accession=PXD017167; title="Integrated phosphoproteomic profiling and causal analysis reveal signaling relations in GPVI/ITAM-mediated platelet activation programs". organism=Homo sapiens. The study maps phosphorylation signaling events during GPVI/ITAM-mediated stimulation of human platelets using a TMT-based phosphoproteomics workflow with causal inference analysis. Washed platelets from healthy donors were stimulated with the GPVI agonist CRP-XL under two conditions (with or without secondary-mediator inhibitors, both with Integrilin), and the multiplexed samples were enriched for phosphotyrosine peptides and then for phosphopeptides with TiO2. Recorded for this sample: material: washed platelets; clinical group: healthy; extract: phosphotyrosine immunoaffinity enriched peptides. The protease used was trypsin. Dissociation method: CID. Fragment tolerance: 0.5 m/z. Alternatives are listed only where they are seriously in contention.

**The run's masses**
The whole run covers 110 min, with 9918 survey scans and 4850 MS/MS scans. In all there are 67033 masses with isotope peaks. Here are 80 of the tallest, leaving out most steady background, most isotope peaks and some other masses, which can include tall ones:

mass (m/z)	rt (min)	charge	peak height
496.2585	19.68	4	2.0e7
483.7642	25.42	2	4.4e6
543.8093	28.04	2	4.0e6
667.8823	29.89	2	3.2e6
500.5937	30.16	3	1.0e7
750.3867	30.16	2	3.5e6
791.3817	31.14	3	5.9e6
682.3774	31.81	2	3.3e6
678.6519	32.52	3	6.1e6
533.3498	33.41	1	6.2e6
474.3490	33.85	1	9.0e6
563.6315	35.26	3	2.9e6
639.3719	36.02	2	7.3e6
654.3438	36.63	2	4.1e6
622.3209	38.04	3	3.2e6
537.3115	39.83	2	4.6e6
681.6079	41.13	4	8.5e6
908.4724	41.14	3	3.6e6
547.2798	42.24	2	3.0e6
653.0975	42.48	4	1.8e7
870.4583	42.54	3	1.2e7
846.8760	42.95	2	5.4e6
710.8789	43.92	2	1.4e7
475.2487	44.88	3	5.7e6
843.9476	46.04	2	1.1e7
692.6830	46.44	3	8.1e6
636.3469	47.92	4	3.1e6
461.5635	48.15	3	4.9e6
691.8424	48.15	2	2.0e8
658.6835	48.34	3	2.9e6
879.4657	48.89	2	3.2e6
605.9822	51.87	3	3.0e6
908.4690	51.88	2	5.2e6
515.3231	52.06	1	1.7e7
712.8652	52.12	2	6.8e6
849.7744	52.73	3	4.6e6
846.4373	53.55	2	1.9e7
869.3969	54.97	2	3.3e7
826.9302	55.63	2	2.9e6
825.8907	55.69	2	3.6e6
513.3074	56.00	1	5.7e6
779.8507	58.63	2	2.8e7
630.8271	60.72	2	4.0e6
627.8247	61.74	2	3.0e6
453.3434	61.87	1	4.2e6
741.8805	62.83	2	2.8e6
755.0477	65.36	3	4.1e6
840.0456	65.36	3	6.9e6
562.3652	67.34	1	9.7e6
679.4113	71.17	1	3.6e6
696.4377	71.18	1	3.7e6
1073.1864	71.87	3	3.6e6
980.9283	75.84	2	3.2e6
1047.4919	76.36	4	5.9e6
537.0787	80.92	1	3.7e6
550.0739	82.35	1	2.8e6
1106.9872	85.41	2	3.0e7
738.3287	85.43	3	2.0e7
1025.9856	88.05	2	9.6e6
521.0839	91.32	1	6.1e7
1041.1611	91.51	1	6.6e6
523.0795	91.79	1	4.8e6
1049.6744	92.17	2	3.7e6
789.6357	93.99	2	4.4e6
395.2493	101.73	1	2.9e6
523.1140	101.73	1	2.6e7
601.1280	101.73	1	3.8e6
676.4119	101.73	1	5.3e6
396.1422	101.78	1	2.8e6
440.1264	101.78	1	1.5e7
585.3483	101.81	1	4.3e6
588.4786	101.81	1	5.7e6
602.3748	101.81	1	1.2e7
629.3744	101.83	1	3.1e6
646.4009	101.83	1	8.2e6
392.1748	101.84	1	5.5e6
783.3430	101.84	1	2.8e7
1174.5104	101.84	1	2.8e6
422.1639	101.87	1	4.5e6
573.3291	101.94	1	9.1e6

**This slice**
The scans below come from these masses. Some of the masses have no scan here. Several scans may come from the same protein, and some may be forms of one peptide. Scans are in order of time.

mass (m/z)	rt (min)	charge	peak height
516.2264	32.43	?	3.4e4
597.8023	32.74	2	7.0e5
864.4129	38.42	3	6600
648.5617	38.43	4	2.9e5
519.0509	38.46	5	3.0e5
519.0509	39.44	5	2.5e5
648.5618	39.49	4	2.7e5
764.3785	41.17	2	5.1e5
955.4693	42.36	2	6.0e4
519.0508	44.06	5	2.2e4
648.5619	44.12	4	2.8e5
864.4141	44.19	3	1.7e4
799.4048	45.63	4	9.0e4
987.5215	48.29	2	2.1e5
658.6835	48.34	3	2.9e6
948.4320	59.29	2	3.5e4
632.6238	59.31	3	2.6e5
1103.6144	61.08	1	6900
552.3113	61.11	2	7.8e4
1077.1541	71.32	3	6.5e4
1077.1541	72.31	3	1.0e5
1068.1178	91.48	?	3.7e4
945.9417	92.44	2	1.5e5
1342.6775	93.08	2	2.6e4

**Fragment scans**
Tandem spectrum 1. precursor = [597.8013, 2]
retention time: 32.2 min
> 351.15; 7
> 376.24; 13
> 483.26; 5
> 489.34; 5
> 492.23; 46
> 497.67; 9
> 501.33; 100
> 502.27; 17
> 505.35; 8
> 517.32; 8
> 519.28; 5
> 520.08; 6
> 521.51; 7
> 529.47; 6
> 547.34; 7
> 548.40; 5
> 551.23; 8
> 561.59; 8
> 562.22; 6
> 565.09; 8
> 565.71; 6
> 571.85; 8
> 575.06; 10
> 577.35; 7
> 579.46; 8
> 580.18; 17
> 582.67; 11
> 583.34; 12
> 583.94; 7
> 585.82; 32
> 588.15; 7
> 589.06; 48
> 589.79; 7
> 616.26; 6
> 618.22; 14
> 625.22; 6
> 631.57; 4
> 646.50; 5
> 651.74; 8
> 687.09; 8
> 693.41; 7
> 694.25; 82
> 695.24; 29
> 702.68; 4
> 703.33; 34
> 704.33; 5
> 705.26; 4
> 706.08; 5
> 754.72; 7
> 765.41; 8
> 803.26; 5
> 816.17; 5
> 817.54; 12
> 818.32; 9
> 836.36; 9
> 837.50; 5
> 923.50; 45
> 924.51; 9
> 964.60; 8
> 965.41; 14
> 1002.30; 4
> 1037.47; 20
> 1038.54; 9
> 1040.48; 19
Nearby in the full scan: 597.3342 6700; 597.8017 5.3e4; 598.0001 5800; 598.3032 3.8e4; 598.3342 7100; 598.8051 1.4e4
Explained peaks: 483.26 (y5-H2O); 492.23 (b2); 501.33 (y5); 502.27 (y5+i); 551.23 (a3); 589.06 (parent-H2O(2+)); 616.26 (y6); 694.25 (b4); 695.24 (b4+i); 703.33 (y7); 704.33 (y7+i); 765.41 (b5); 818.32 (y8 or b6-H2O); 836.36 (b6); 837.50 (b6+i); 923.50 (b7); 924.51 (b7+i)
Proposed sequence: [TMT6plex]-FDSDAASPR (prob. 0.99)
From: HLA class I histocompatibility antigen, B alpha chain (HLA-B, P01889) (or a close relative)

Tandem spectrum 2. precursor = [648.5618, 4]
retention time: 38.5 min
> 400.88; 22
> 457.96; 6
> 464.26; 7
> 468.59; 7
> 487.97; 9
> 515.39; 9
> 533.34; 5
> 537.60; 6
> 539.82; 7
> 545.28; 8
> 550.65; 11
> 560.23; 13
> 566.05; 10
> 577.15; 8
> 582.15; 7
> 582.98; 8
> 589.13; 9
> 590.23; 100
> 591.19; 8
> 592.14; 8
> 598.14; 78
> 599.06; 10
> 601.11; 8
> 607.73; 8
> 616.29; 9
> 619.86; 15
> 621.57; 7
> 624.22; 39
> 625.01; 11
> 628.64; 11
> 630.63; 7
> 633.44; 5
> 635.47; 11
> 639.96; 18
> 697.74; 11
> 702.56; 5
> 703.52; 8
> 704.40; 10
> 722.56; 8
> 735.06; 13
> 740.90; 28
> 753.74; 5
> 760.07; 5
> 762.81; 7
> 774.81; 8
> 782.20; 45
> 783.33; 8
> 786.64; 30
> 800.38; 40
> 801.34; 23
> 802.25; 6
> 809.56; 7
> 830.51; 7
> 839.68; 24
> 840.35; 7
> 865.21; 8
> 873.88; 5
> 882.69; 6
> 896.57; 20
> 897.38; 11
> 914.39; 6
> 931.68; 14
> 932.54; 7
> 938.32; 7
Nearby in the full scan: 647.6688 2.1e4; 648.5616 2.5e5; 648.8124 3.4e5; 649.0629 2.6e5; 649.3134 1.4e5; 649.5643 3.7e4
Explained peaks: 400.88 (y6(2+)); 464.26 (b2); 487.97 (b6(2+)); 560.23 (b12(3+)); 598.14 (b13(3+)); 624.22 (y10(2+)); 703.52 (y5); 722.56 (b10(2+)); 760.07 (y12(2+)); 800.38 (y6); 801.34 (y6+i); 809.56 (y13(2+)); 839.68 (b12(2+)); 873.88 (y14(2+)); 896.57 (b13(2+)); 914.39 (y7); 931.68 (y15(2+))
Proposed sequence: [TMT6plex]-SFHEDEVDRVPHNPY[Phospho]ATLR (prob. 0.98)
From: FERM domain-containing protein 4B (FRMD4B, Q9Y2L6)

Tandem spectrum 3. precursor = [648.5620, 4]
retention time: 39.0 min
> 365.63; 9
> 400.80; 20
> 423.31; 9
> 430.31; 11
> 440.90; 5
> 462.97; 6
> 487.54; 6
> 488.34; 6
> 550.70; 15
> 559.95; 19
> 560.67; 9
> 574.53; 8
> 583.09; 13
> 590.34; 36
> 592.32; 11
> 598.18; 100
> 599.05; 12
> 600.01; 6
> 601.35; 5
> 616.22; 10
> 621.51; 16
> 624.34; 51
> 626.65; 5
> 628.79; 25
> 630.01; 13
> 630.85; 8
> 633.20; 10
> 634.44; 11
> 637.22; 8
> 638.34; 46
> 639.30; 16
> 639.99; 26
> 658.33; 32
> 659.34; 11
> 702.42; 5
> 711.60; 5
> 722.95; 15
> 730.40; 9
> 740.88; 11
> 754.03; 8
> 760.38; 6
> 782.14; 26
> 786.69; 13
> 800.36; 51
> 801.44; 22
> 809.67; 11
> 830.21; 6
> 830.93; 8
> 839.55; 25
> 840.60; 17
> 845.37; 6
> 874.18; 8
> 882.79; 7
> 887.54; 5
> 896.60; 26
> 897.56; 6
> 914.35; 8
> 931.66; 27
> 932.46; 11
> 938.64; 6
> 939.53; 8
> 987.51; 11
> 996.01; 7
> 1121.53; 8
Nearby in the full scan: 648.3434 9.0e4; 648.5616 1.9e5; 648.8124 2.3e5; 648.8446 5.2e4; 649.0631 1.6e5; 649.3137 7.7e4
The same precursor as scan 2. Shared peaks include that scan's b13(3+), y6, y6(2+), y7, y10(2+), y13(2+), y14(2+) and y15(2+).
Explained peaks: 365.63 (b4(2+)); 400.80 (y6(2+)); 423.31 (b5(2+)); 598.18 (b13(3+)); 601.35 (b3); 621.51 (y15(3+)); 624.34 (y10(2+)); 730.40 (b4); 800.36 (y6); 801.44 (y6+i); 809.67 (y13(2+)); 839.55 (b12(2+)); 845.37 (b5); 874.18 (y14(2+)); 887.54 (b13-H2O(2+)); 896.60 (b13(2+)); 914.35 (y7); 931.66 (y15(2+)); 996.01 (y16(2+))
Proposed sequence: [TMT6plex]-SFHEDEVDRVPHNPY[Phospho]ATLR (prob. 0.95)
From: FERM domain-containing protein 4B (FRMD4B, Q9Y2L6)

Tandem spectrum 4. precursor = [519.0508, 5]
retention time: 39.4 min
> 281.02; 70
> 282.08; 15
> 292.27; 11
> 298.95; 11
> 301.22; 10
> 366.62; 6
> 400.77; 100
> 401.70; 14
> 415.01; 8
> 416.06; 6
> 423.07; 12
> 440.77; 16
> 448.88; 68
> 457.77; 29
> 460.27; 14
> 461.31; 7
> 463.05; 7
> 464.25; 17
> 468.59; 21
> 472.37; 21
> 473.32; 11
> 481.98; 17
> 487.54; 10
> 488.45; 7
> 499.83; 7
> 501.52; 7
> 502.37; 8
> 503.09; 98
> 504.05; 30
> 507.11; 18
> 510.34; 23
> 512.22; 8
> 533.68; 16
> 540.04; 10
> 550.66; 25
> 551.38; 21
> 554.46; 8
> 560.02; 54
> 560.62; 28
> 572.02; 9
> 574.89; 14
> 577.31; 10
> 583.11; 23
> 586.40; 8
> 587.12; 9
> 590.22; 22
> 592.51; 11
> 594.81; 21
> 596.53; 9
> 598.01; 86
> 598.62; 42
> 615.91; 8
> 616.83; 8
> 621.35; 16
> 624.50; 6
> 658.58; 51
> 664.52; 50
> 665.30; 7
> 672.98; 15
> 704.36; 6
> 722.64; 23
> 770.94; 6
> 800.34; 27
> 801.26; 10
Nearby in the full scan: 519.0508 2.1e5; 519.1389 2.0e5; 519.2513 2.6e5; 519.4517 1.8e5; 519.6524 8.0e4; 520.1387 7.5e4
Same neutral mass as scan 2, at another charge. Shared peaks include that scan's b2, b10(2+), b12(3+), b13(3+), y6, y6(2+) and y10(2+).
Explained peaks: 301.22 (b3(2+)); 400.77 (y6(2+)); 460.27 (y4); 464.25 (b2); 560.02 (b12(3+)); 574.89 (y9(2+)); 594.81 (b8(2+)); 598.01 (b13(3+)); 624.50 (y10(2+)); 672.98 (b9(2+)); 722.64 (b10(2+)); 770.94 (b11(2+)); 800.34 (y6); 801.26 (y6+i)
Proposed sequence: [TMT6plex]-SFHEDEVDRVPHNPY[Phospho]ATLR (prob. 0.98)
From: FERM domain-containing protein 4B (FRMD4B, Q9Y2L6)

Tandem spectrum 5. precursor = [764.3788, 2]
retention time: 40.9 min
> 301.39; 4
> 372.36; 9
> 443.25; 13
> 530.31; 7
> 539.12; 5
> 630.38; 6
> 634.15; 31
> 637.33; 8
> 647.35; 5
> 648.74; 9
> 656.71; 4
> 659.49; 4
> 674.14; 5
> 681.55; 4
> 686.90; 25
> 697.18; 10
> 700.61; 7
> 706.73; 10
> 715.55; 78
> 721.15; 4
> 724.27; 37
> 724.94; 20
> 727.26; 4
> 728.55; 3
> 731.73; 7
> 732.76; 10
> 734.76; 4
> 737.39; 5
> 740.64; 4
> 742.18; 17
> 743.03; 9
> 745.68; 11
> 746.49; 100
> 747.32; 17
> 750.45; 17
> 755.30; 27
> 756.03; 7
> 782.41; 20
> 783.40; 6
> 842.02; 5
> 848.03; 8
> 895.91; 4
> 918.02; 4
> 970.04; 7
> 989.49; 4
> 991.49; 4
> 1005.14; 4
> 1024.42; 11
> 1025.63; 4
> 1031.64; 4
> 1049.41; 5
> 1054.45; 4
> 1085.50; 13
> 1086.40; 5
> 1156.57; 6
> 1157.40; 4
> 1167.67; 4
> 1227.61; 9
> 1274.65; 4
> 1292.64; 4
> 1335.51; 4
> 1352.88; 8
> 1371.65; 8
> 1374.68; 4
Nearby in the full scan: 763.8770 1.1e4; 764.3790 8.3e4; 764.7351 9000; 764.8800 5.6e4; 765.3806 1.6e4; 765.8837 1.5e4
Explained peaks: 301.39 (b1); 372.36 (b2); 443.25 (b3); 530.31 (b4); 728.55 (b6-H2O); 746.49 (b6); 747.32 (b6+i); 755.30 (parent-H2O(2+)); 782.41 (y3); 783.40 (y3+i); 989.49 (b7); 1085.50 (y6); 1086.40 (y6+i); 1156.57 (y7); 1157.40 (y7+i); 1227.61 (y8)
Proposed sequence: [TMT6plex]-AAASTDY[Phospho]YK[TMT6plex] (prob. 0.95)
From: Pyruvate dehydrogenase E1 component subunit alpha, somatic form, mitochondrial (PDHA1, P08559)

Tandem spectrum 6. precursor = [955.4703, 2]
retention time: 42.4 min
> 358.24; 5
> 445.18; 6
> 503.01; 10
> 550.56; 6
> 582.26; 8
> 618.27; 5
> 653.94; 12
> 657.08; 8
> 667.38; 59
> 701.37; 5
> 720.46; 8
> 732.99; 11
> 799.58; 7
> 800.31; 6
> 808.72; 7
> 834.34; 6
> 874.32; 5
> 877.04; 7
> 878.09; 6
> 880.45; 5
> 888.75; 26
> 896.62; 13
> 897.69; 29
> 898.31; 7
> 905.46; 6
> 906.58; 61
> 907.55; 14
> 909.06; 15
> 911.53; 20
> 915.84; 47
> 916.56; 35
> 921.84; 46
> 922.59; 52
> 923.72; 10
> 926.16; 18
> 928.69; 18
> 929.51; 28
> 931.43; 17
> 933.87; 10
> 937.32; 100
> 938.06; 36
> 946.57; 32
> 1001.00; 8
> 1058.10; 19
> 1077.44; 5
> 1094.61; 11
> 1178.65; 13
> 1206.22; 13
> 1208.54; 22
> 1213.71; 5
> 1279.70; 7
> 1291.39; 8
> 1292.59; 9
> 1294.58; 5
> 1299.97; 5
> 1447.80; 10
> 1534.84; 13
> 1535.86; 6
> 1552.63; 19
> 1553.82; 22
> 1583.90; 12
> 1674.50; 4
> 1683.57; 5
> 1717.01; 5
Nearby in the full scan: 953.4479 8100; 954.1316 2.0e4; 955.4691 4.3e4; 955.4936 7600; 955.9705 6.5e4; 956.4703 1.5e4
Explained peaks: 445.18 (b2); 618.27 (y3); 720.46 (b5); 834.34 (b6); 946.57 (parent-H2O(2+)); 1077.44 (b7); 1178.65 (b8); 1291.39 (y8); 1292.59 (b9); 1447.80 (y10-H2O); 1534.84 (b11 or y11-H2O); 1552.63 (y11); 1553.82 (y11+i)
Proposed sequence: [TMT6plex]-QSSSTNY[Phospho]TNELK[TMT6plex] (prob. 0.98)
From: LIM domain and actin-binding protein 1 (LIMA1, Q9UHB6)

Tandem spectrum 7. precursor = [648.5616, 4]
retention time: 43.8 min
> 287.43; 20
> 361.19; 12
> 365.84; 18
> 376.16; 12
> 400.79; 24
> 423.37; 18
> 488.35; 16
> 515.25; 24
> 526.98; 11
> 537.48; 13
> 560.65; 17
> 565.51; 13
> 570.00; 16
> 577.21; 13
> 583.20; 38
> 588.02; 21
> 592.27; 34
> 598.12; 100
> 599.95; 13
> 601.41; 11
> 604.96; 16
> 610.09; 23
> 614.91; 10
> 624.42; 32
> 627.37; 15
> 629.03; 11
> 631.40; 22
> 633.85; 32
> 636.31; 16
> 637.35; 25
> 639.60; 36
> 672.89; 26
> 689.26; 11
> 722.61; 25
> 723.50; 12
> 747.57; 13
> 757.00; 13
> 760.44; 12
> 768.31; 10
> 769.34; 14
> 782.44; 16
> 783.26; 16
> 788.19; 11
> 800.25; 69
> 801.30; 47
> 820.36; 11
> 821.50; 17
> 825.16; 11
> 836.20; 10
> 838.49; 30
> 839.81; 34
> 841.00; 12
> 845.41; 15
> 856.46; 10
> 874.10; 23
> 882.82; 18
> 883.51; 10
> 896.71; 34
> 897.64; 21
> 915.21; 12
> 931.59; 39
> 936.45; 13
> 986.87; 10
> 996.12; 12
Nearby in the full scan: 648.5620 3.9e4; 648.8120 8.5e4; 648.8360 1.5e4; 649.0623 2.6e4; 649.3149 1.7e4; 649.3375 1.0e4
Same neutral mass as scan 4, at another charge, but 4 min later. Shared peaks include scan 4's b9(2+), b10(2+), b13(3+), y6 and y10(2+).
Explained peaks: 365.84 (b4(2+)); 423.37 (b5(2+)); 537.48 (b7(2+)); 583.20 (y14(3+)); 598.12 (b13(3+)); 601.41 (b3); 624.42 (y10(2+)); 672.89 (b9(2+)); 722.61 (b10(2+)); 800.25 (y6); 839.81 (b12(2+)); 845.41 (b5); 874.10 (y14(2+)); 896.71 (b13(2+)); 931.59 (y15(2+)); 996.12 (y16(2+))
Proposed sequence: [TMT6plex]-SFHEDEVDRVPHNPY[Phospho]ATLR (prob. 0.85) or [TMT6plex]-SFHEDEVDRVPHNPYAT[Phospho]LR (prob. 0.15)
From: FERM domain-containing protein 4B (FRMD4B, Q9Y2L6)

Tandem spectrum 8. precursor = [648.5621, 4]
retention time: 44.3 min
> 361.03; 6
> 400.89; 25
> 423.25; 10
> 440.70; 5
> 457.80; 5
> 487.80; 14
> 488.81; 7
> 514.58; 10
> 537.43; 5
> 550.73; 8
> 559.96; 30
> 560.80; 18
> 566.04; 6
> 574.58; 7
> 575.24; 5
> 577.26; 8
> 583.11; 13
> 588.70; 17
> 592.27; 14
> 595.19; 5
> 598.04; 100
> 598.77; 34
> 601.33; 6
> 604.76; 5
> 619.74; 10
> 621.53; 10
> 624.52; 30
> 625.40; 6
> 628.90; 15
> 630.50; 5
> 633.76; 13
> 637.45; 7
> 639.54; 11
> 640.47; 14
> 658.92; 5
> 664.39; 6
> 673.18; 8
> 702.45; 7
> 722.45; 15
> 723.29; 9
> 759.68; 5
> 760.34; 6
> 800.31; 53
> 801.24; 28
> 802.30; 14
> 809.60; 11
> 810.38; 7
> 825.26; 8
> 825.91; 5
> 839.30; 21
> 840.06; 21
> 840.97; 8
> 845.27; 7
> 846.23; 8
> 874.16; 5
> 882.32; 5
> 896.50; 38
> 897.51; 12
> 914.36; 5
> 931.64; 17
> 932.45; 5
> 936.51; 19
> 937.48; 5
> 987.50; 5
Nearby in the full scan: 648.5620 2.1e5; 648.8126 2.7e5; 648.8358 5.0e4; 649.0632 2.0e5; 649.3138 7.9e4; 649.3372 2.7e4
Same precursor as scan 3, but 5 min later. Recurring here: that scan's y6, y6(2+), y7, y10(2+), y13(2+), y14(2+), y15(2+) and y15(3+).
Explained peaks: 400.89 (y6(2+)); 423.25 (b5(2+)); 487.80 (b6(2+)); 514.58 (b11(3+)); 559.96 (b12(3+)); 598.04 (b13(3+)); 601.33 (b3); 621.53 (y15(3+)); 624.52 (y10(2+)); 673.18 (b9(2+)); 722.45 (b10(2+)); 800.31 (y6); 801.24 (y6+i); 809.60 (y13(2+)); 839.30 (b12(2+)); 845.27 (b5); 874.16 (y14(2+)); 896.50 (b13(2+)); 914.36 (y7); 931.64 (y15(2+))
Proposed sequence: [TMT6plex]-SFHEDEVDRVPHNPY[Phospho]ATLR (prob. 0.95)
From: FERM domain-containing protein 4B (FRMD4B, Q9Y2L6)

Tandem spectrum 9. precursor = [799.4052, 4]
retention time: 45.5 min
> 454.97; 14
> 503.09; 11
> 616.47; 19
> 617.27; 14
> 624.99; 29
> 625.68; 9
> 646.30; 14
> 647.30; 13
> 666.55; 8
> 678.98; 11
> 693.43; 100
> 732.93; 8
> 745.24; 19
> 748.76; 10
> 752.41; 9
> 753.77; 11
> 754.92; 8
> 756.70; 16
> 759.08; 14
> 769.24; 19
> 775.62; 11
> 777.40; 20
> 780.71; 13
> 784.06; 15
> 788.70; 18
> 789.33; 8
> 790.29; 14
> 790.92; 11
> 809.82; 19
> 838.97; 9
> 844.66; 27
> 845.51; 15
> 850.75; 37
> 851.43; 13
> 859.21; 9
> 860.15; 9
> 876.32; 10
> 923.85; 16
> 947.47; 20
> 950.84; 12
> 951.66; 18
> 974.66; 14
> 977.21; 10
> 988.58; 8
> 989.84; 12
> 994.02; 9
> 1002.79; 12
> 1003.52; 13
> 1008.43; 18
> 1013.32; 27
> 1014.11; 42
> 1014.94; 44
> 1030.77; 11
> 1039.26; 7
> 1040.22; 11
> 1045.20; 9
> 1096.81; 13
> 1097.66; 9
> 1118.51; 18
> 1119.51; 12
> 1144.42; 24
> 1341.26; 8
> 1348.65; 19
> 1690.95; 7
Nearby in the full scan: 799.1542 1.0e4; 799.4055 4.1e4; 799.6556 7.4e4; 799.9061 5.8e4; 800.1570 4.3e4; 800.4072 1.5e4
Explained peaks: 454.97 (y5(2+)); 624.99 (y9(2+)); 646.30 (b4); 693.43 (y16(3+)); 752.41 (y4); 850.75 (y20(3+)); 988.58 (y15(2+)); 1003.52 (b7); 1039.26 (y16(2+)); 1096.81 (y17(2+)); 1118.51 (b8); 1119.51 (b8+i); 1144.42 (b19(2+)); 1348.65 (b10)
Proposed sequence: [TMT6plex]-DGEDQTQDTELVETRPAGDRTFQK[TMT6plex] (prob. 0.90)
From: HLA class I histocompatibility antigen, B alpha chain (HLA-B, P01889)

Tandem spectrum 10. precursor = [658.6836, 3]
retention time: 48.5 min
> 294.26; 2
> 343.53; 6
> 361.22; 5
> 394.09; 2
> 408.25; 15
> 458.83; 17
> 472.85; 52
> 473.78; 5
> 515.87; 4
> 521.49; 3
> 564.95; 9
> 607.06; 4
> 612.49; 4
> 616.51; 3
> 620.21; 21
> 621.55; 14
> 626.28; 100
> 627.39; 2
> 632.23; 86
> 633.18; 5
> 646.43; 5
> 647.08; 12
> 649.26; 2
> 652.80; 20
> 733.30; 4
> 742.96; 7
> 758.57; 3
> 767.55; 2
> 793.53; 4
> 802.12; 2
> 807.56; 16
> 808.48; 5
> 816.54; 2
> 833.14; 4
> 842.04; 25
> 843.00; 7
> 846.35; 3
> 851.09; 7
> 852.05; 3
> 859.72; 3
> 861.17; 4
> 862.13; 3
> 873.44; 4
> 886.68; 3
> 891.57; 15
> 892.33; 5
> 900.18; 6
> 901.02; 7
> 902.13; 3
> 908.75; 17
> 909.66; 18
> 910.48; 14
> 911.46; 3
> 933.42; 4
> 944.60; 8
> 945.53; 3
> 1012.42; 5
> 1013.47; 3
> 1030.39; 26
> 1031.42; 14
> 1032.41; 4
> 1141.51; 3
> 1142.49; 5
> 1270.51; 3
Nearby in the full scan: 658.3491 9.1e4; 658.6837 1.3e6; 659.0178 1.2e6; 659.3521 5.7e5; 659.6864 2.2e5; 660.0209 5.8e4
Explained peaks: 361.22 (y3); 408.25 (b3(2+)); 472.85 (b4(2+)); 515.87 (y8(2+)); 564.95 (b6(2+)); 621.55 (b7(2+)); 652.80 (parent-H2O(3+)); 733.30 (y5); 742.96 (b8(2+)); 807.56 (b9(2+)); 842.04 (b10-H2O(2+)); 846.35 (y6); 851.09 (b10(2+)); 891.57 (b11-H2O(2+)); 933.42 (y7); 944.60 (b4); 945.53 (b4+i); 1030.39 (y8); 1031.42 (y8+i)
Proposed sequence: [TMT6plex]-K[TMT6plex]VEEPSIY[Phospho]ESVR (prob. 0.99)
From: Dual adapter for phosphotyrosine and 3-phosphotyrosine and 3-phosphoinositide (DAPP1, Q9UN19)

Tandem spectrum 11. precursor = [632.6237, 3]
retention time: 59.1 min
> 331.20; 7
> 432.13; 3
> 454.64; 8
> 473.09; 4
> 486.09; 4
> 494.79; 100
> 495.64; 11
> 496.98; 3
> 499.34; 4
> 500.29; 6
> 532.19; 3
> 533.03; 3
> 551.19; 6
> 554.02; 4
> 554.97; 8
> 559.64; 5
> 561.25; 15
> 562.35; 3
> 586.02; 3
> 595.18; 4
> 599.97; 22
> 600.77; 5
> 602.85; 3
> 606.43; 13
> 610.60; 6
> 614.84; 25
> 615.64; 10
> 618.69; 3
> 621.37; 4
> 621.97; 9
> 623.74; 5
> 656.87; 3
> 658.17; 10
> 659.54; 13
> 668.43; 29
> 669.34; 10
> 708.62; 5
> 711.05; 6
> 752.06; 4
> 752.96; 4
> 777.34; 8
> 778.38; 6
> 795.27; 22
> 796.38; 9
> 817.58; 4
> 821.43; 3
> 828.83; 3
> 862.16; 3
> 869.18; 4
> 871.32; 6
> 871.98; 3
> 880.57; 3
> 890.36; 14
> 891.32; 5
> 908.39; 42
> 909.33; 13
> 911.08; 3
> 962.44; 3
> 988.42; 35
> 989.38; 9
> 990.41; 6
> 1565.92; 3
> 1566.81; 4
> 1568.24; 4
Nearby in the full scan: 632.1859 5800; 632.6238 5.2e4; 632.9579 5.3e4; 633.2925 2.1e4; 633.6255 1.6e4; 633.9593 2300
Explained peaks: 331.20 (y2); 454.64 (b6(2+)); 494.79 (y7(2+)); 551.19 (y8(2+)); 561.25 (b3); 562.35 (b3+i); 668.43 (y10(2+)); 777.34 (b5-H2O); 795.27 (b5); 796.38 (b5+i); 890.36 (b6-H2O); 908.39 (b6); 909.33 (b6+i); 988.42 (y7); 989.38 (y7+i)
Proposed sequence: [TMT6plex]-SEDFSLPAY[Phospho]MDRR (prob. 0.99)
From: Cytochrome c oxidase subunit 4 isoform 1, mitochondrial (COX4I1, P13073)

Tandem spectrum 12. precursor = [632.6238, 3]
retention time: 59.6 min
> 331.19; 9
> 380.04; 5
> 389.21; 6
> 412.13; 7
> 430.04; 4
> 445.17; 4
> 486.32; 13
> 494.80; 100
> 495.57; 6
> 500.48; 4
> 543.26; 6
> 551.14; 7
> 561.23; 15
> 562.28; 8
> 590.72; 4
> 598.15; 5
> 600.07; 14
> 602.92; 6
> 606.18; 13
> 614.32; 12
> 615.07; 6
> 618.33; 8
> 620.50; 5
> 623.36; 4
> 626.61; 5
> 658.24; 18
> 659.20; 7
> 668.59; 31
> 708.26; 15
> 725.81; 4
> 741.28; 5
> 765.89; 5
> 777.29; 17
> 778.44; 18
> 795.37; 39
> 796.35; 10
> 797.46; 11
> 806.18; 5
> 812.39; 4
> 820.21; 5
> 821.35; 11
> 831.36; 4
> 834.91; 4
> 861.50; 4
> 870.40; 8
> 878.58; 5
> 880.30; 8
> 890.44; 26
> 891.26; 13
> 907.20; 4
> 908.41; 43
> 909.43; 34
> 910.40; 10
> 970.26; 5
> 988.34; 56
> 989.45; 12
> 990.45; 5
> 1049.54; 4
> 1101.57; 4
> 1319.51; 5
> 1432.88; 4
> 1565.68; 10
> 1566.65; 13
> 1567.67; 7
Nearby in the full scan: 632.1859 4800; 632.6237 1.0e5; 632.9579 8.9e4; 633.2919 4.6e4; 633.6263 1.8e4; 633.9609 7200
Same precursor as scan 11. Recurring here: that scan's b3, b5, b6, y2, y7, y7(2+), y8(2+) and y10(2+).
Explained peaks: 331.19 (y2); 494.80 (y7(2+)); 543.26 (b3-H2O); 551.14 (y8(2+)); 561.23 (b3); 626.61 (parent-H2O(3+)); 668.59 (y10(2+)); 708.26 (b4); 777.29 (b5-H2O); 795.37 (b5); 796.35 (b5+i); 820.21 (y5); 861.50 (b12(2+)); 890.44 (b6-H2O); 908.41 (b6); 988.34 (y7); 989.45 (y7+i); 1101.57 (y8); 1319.51 (b9); 1565.68 (b11)
Proposed sequence: [TMT6plex]-SEDFSLPAY[Phospho]MDRR (prob. 0.99)
From: Cytochrome c oxidase subunit 4 isoform 1, mitochondrial (COX4I1, P13073)

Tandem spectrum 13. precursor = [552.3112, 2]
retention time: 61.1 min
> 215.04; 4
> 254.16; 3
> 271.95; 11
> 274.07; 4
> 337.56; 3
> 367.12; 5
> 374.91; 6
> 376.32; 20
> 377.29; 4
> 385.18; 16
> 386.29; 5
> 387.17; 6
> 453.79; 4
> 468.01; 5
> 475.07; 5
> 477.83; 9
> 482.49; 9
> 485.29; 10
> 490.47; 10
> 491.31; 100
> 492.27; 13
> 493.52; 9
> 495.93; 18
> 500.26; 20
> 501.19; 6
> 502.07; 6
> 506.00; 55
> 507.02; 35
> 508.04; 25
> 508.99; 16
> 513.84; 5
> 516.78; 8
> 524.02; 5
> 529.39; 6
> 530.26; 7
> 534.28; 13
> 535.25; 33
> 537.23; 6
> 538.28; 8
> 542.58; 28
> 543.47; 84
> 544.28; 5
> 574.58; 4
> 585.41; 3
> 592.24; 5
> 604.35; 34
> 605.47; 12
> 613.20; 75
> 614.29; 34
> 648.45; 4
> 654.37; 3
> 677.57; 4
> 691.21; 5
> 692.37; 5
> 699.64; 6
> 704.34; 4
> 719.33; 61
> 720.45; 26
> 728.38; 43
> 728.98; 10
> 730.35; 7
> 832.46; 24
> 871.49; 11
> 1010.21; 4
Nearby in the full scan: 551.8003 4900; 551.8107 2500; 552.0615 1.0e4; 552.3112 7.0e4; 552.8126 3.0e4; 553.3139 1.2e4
Explained peaks: 254.16 (b3-H2O); 271.95 (b3); 367.12 (b4-H2O); 376.32 (y1); 377.29 (y1+i); 385.18 (b4); 386.29 (b4+i); 491.31 (y2); 492.27 (y2+i); 495.93 (y7(2+)); 500.26 (b5); 501.19 (b5+i); 543.47 (parent-H2O(2+)); 604.35 (y3); 605.47 (y3+i); 613.20 (b6); 614.29 (b6+i); 719.33 (y4); 720.45 (y4+i); 728.38 (b7); 832.46 (y5)
Proposed sequence: [Acetyl]-AGTLDLDK[TMT6plex] (prob. 0.99)
From: RAS guanyl-releasing protein 2 (RASGRP2, Q7LDG7)

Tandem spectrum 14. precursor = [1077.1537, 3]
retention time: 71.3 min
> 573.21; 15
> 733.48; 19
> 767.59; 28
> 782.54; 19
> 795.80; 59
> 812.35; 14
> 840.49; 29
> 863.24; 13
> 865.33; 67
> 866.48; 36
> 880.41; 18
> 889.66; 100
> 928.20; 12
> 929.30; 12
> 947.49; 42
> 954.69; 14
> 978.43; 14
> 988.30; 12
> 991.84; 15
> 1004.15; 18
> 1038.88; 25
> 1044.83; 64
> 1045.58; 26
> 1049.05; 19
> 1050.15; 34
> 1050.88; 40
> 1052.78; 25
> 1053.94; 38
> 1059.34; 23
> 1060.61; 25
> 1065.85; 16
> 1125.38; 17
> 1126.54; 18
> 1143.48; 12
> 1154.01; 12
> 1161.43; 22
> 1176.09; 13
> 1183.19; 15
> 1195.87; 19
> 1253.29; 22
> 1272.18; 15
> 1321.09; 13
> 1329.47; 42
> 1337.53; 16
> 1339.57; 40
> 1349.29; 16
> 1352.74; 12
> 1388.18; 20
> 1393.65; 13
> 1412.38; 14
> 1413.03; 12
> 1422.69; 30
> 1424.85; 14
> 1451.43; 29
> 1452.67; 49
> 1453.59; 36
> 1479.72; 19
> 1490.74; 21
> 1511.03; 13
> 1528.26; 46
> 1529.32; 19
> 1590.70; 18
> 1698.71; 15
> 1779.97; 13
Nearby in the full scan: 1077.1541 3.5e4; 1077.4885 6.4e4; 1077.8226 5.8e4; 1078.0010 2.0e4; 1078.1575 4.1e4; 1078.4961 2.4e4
Explained peaks: 573.21 (b3); 795.80 (y11(2+)); 840.49 (y5-NH3 or b13-H2O(2+)); 865.33 (b5); 866.48 (b5+i); 889.66 (y13(2+)); 954.69 (y6); 1125.38 (b7 or y17-H2O(2+)); 1183.19 (y18(2+)); 1329.47 (y20(2+)); 1337.53 (b9); 1352.74 (y9-NH3); 1451.43 (y22(2+)); 1452.67 (b10); 1453.59 (b10+i); 1528.26 (b22(2+))
Proposed sequence: [TMT6plex]-VEDYEPYPDDGMGYGDY[Phospho]PK[TMT6plex]LPDR (prob. 0.65) or [TMT6plex]-VEDYEPYPDDGMGY[Phospho]GDYPK[TMT6plex]LPDR (prob. 0.25)
From: NADH dehydrogenase [ubiquinone] 1 beta subcomplex subunit 8, mitochondrial (NDUFB8, O95169)

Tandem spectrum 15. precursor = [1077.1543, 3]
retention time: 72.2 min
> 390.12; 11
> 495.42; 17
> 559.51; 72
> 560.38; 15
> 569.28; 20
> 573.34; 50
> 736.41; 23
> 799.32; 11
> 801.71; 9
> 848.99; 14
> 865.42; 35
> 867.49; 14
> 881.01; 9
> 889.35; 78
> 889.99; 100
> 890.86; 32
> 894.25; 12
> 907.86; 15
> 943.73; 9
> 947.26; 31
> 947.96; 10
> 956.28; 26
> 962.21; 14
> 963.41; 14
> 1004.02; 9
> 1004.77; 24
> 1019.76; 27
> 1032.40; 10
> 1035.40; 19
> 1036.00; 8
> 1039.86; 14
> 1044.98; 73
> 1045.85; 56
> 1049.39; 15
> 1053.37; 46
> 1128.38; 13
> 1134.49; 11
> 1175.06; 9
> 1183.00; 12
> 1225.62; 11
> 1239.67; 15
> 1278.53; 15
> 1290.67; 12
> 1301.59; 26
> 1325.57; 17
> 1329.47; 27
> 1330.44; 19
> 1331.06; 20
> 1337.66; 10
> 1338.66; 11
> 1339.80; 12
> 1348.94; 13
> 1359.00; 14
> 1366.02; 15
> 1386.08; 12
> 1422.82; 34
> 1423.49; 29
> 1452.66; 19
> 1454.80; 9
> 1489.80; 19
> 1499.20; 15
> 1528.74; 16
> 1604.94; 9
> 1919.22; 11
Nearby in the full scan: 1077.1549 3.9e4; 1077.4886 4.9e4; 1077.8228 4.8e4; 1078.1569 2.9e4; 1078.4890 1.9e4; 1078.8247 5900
Explained peaks: 559.51 (y7(2+)); 573.34 (b3); 736.41 (b4); 865.42 (b5); 889.35 (y13(2+)); 947.26 (y14(2+)); 1004.77 (y15(2+)); 1053.37 (y16(2+)); 1134.49 (y17(2+)); 1183.00 (y18(2+)); 1329.47 (y20(2+)); 1337.66 (b9); 1366.02 (b19(2+)); 1452.66 (b10)
Proposed sequence: [TMT6plex]-VEDYEPYPDDGMGY[Phospho]GDYPK[TMT6plex]LPDR (prob. 0.65) or [TMT6plex]-VEDYEPYPDDGMGYGDY[Phospho]PK[TMT6plex]LPDR (prob. 0.25)
From: NADH dehydrogenase [ubiquinone] 1 beta subcomplex subunit 8, mitochondrial (NDUFB8, O95169)

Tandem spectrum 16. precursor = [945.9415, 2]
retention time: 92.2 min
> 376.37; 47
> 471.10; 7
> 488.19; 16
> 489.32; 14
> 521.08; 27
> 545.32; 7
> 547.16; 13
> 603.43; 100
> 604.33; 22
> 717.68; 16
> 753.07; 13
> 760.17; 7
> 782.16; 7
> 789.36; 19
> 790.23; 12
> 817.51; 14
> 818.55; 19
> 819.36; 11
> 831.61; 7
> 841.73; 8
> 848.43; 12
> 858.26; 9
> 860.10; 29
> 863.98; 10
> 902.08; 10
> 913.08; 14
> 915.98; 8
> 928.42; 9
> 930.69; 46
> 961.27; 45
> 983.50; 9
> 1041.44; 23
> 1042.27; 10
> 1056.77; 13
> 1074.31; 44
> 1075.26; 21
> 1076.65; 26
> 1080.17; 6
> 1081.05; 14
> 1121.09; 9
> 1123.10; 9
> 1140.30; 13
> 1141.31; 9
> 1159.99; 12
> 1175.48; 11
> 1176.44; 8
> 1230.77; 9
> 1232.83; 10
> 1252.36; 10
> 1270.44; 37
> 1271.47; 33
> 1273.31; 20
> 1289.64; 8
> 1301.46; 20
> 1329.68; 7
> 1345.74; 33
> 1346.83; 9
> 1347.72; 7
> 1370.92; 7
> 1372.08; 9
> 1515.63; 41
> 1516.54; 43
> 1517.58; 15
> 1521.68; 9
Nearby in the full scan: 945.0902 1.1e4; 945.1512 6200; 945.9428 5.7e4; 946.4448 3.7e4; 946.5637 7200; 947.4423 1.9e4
Explained peaks: 376.37 (y1); 603.43 (y3); 604.33 (y3+i); 817.51 (y5); 930.69 (y6); 961.27 (b7); 1074.31 (b8); 1075.26 (b8+i); 1175.48 (b9); 1176.44 (b9+i); 1230.77 (y8); 1270.44 (b10-H2O); 1271.47 (b10-H2O+i); 1345.74 (y9); 1346.83 (y9+i); 1515.63 (b12); 1516.54 (b12+i)
Proposed sequence: [Acetyl]-MQDEDGY[Phospho]ITLNIK[TMT6plex] (prob. 0.99)
From: C-type lectin domain family 1 member B (CLEC1B, Q9P126)

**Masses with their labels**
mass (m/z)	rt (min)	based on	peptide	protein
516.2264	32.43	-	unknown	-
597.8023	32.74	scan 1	[TMT6plex]-FDSDAASPR	HLA-B (or a close relative)
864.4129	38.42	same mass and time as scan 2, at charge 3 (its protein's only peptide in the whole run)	[TMT6plex]-SFHEDEVDRVPHNPY[Phospho]ATLR	FRMD4B (rests on one peptide)
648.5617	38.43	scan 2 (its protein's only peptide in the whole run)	[TMT6plex]-SFHEDEVDRVPHNPY[Phospho]ATLR	FRMD4B (rests on one peptide)
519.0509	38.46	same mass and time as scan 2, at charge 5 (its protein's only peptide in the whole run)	[TMT6plex]-SFHEDEVDRVPHNPY[Phospho]ATLR	FRMD4B (rests on one peptide)
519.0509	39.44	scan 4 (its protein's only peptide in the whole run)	[TMT6plex]-SFHEDEVDRVPHNPY[Phospho]ATLR	FRMD4B (rests on one peptide)
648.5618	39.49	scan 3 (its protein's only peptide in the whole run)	[TMT6plex]-SFHEDEVDRVPHNPY[Phospho]ATLR	FRMD4B (rests on one peptide)
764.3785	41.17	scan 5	[TMT6plex]-AAASTDY[Phospho]YK[TMT6plex]	PDHA1
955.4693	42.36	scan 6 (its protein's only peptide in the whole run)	[TMT6plex]-QSSSTNY[Phospho]TNELK[TMT6plex]	LIMA1 (rests on one peptide)
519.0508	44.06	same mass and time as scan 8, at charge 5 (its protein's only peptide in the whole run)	[TMT6plex]-SFHEDEVDRVPHNPY[Phospho]ATLR	FRMD4B (rests on one peptide)
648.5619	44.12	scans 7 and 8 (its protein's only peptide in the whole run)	[TMT6plex]-SFHEDEVDRVPHNPY[Phospho]ATLR	FRMD4B (rests on one peptide)
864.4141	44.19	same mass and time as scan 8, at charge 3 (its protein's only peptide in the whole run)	[TMT6plex]-SFHEDEVDRVPHNPY[Phospho]ATLR	FRMD4B (rests on one peptide)
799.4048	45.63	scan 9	[TMT6plex]-DGEDQTQDTELVETRPAGDRTFQK[TMT6plex]	HLA-B
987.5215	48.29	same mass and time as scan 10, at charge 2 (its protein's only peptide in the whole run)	[TMT6plex]-K[TMT6plex]VEEPSIY[Phospho]ESVR	DAPP1 (rests on one peptide)
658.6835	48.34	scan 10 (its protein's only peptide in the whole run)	[TMT6plex]-K[TMT6plex]VEEPSIY[Phospho]ESVR	DAPP1 (rests on one peptide)
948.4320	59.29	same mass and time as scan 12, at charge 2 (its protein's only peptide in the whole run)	[TMT6plex]-SEDFSLPAY[Phospho]MDRR	COX4I1 (rests on one peptide)
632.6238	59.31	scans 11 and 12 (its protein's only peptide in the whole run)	[TMT6plex]-SEDFSLPAY[Phospho]MDRR	COX4I1 (rests on one peptide)
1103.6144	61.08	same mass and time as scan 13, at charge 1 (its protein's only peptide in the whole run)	[Acetyl]-AGTLDLDK[TMT6plex]	RASGRP2 (rests on one peptide)
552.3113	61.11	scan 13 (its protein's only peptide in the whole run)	[Acetyl]-AGTLDLDK[TMT6plex]	RASGRP2 (rests on one peptide)
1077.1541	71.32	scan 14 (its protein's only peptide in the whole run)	[TMT6plex]-VEDYEPYPDDGMGYGDY[Phospho]PK[TMT6plex]LPDR (site uncertain)	NDUFB8 (rests on one peptide)
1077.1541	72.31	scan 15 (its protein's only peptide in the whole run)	[TMT6plex]-VEDYEPYPDDGMGY[Phospho]GDYPK[TMT6plex]LPDR (site uncertain)	NDUFB8 (rests on one peptide)
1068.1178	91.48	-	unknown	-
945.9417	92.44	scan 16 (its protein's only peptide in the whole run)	[Acetyl]-MQDEDGY[Phospho]ITLNIK[TMT6plex]	CLEC1B (rests on one peptide)
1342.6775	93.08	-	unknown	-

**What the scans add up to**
- Scans 1 and 9: 2 peptides of HLA class I histocompatibility antigen, B alpha chain (HLA-B, P01889). These scans cover residues 60-68 and 244-267 of its 362 residues. 1 of the peptides could also come from a close relative.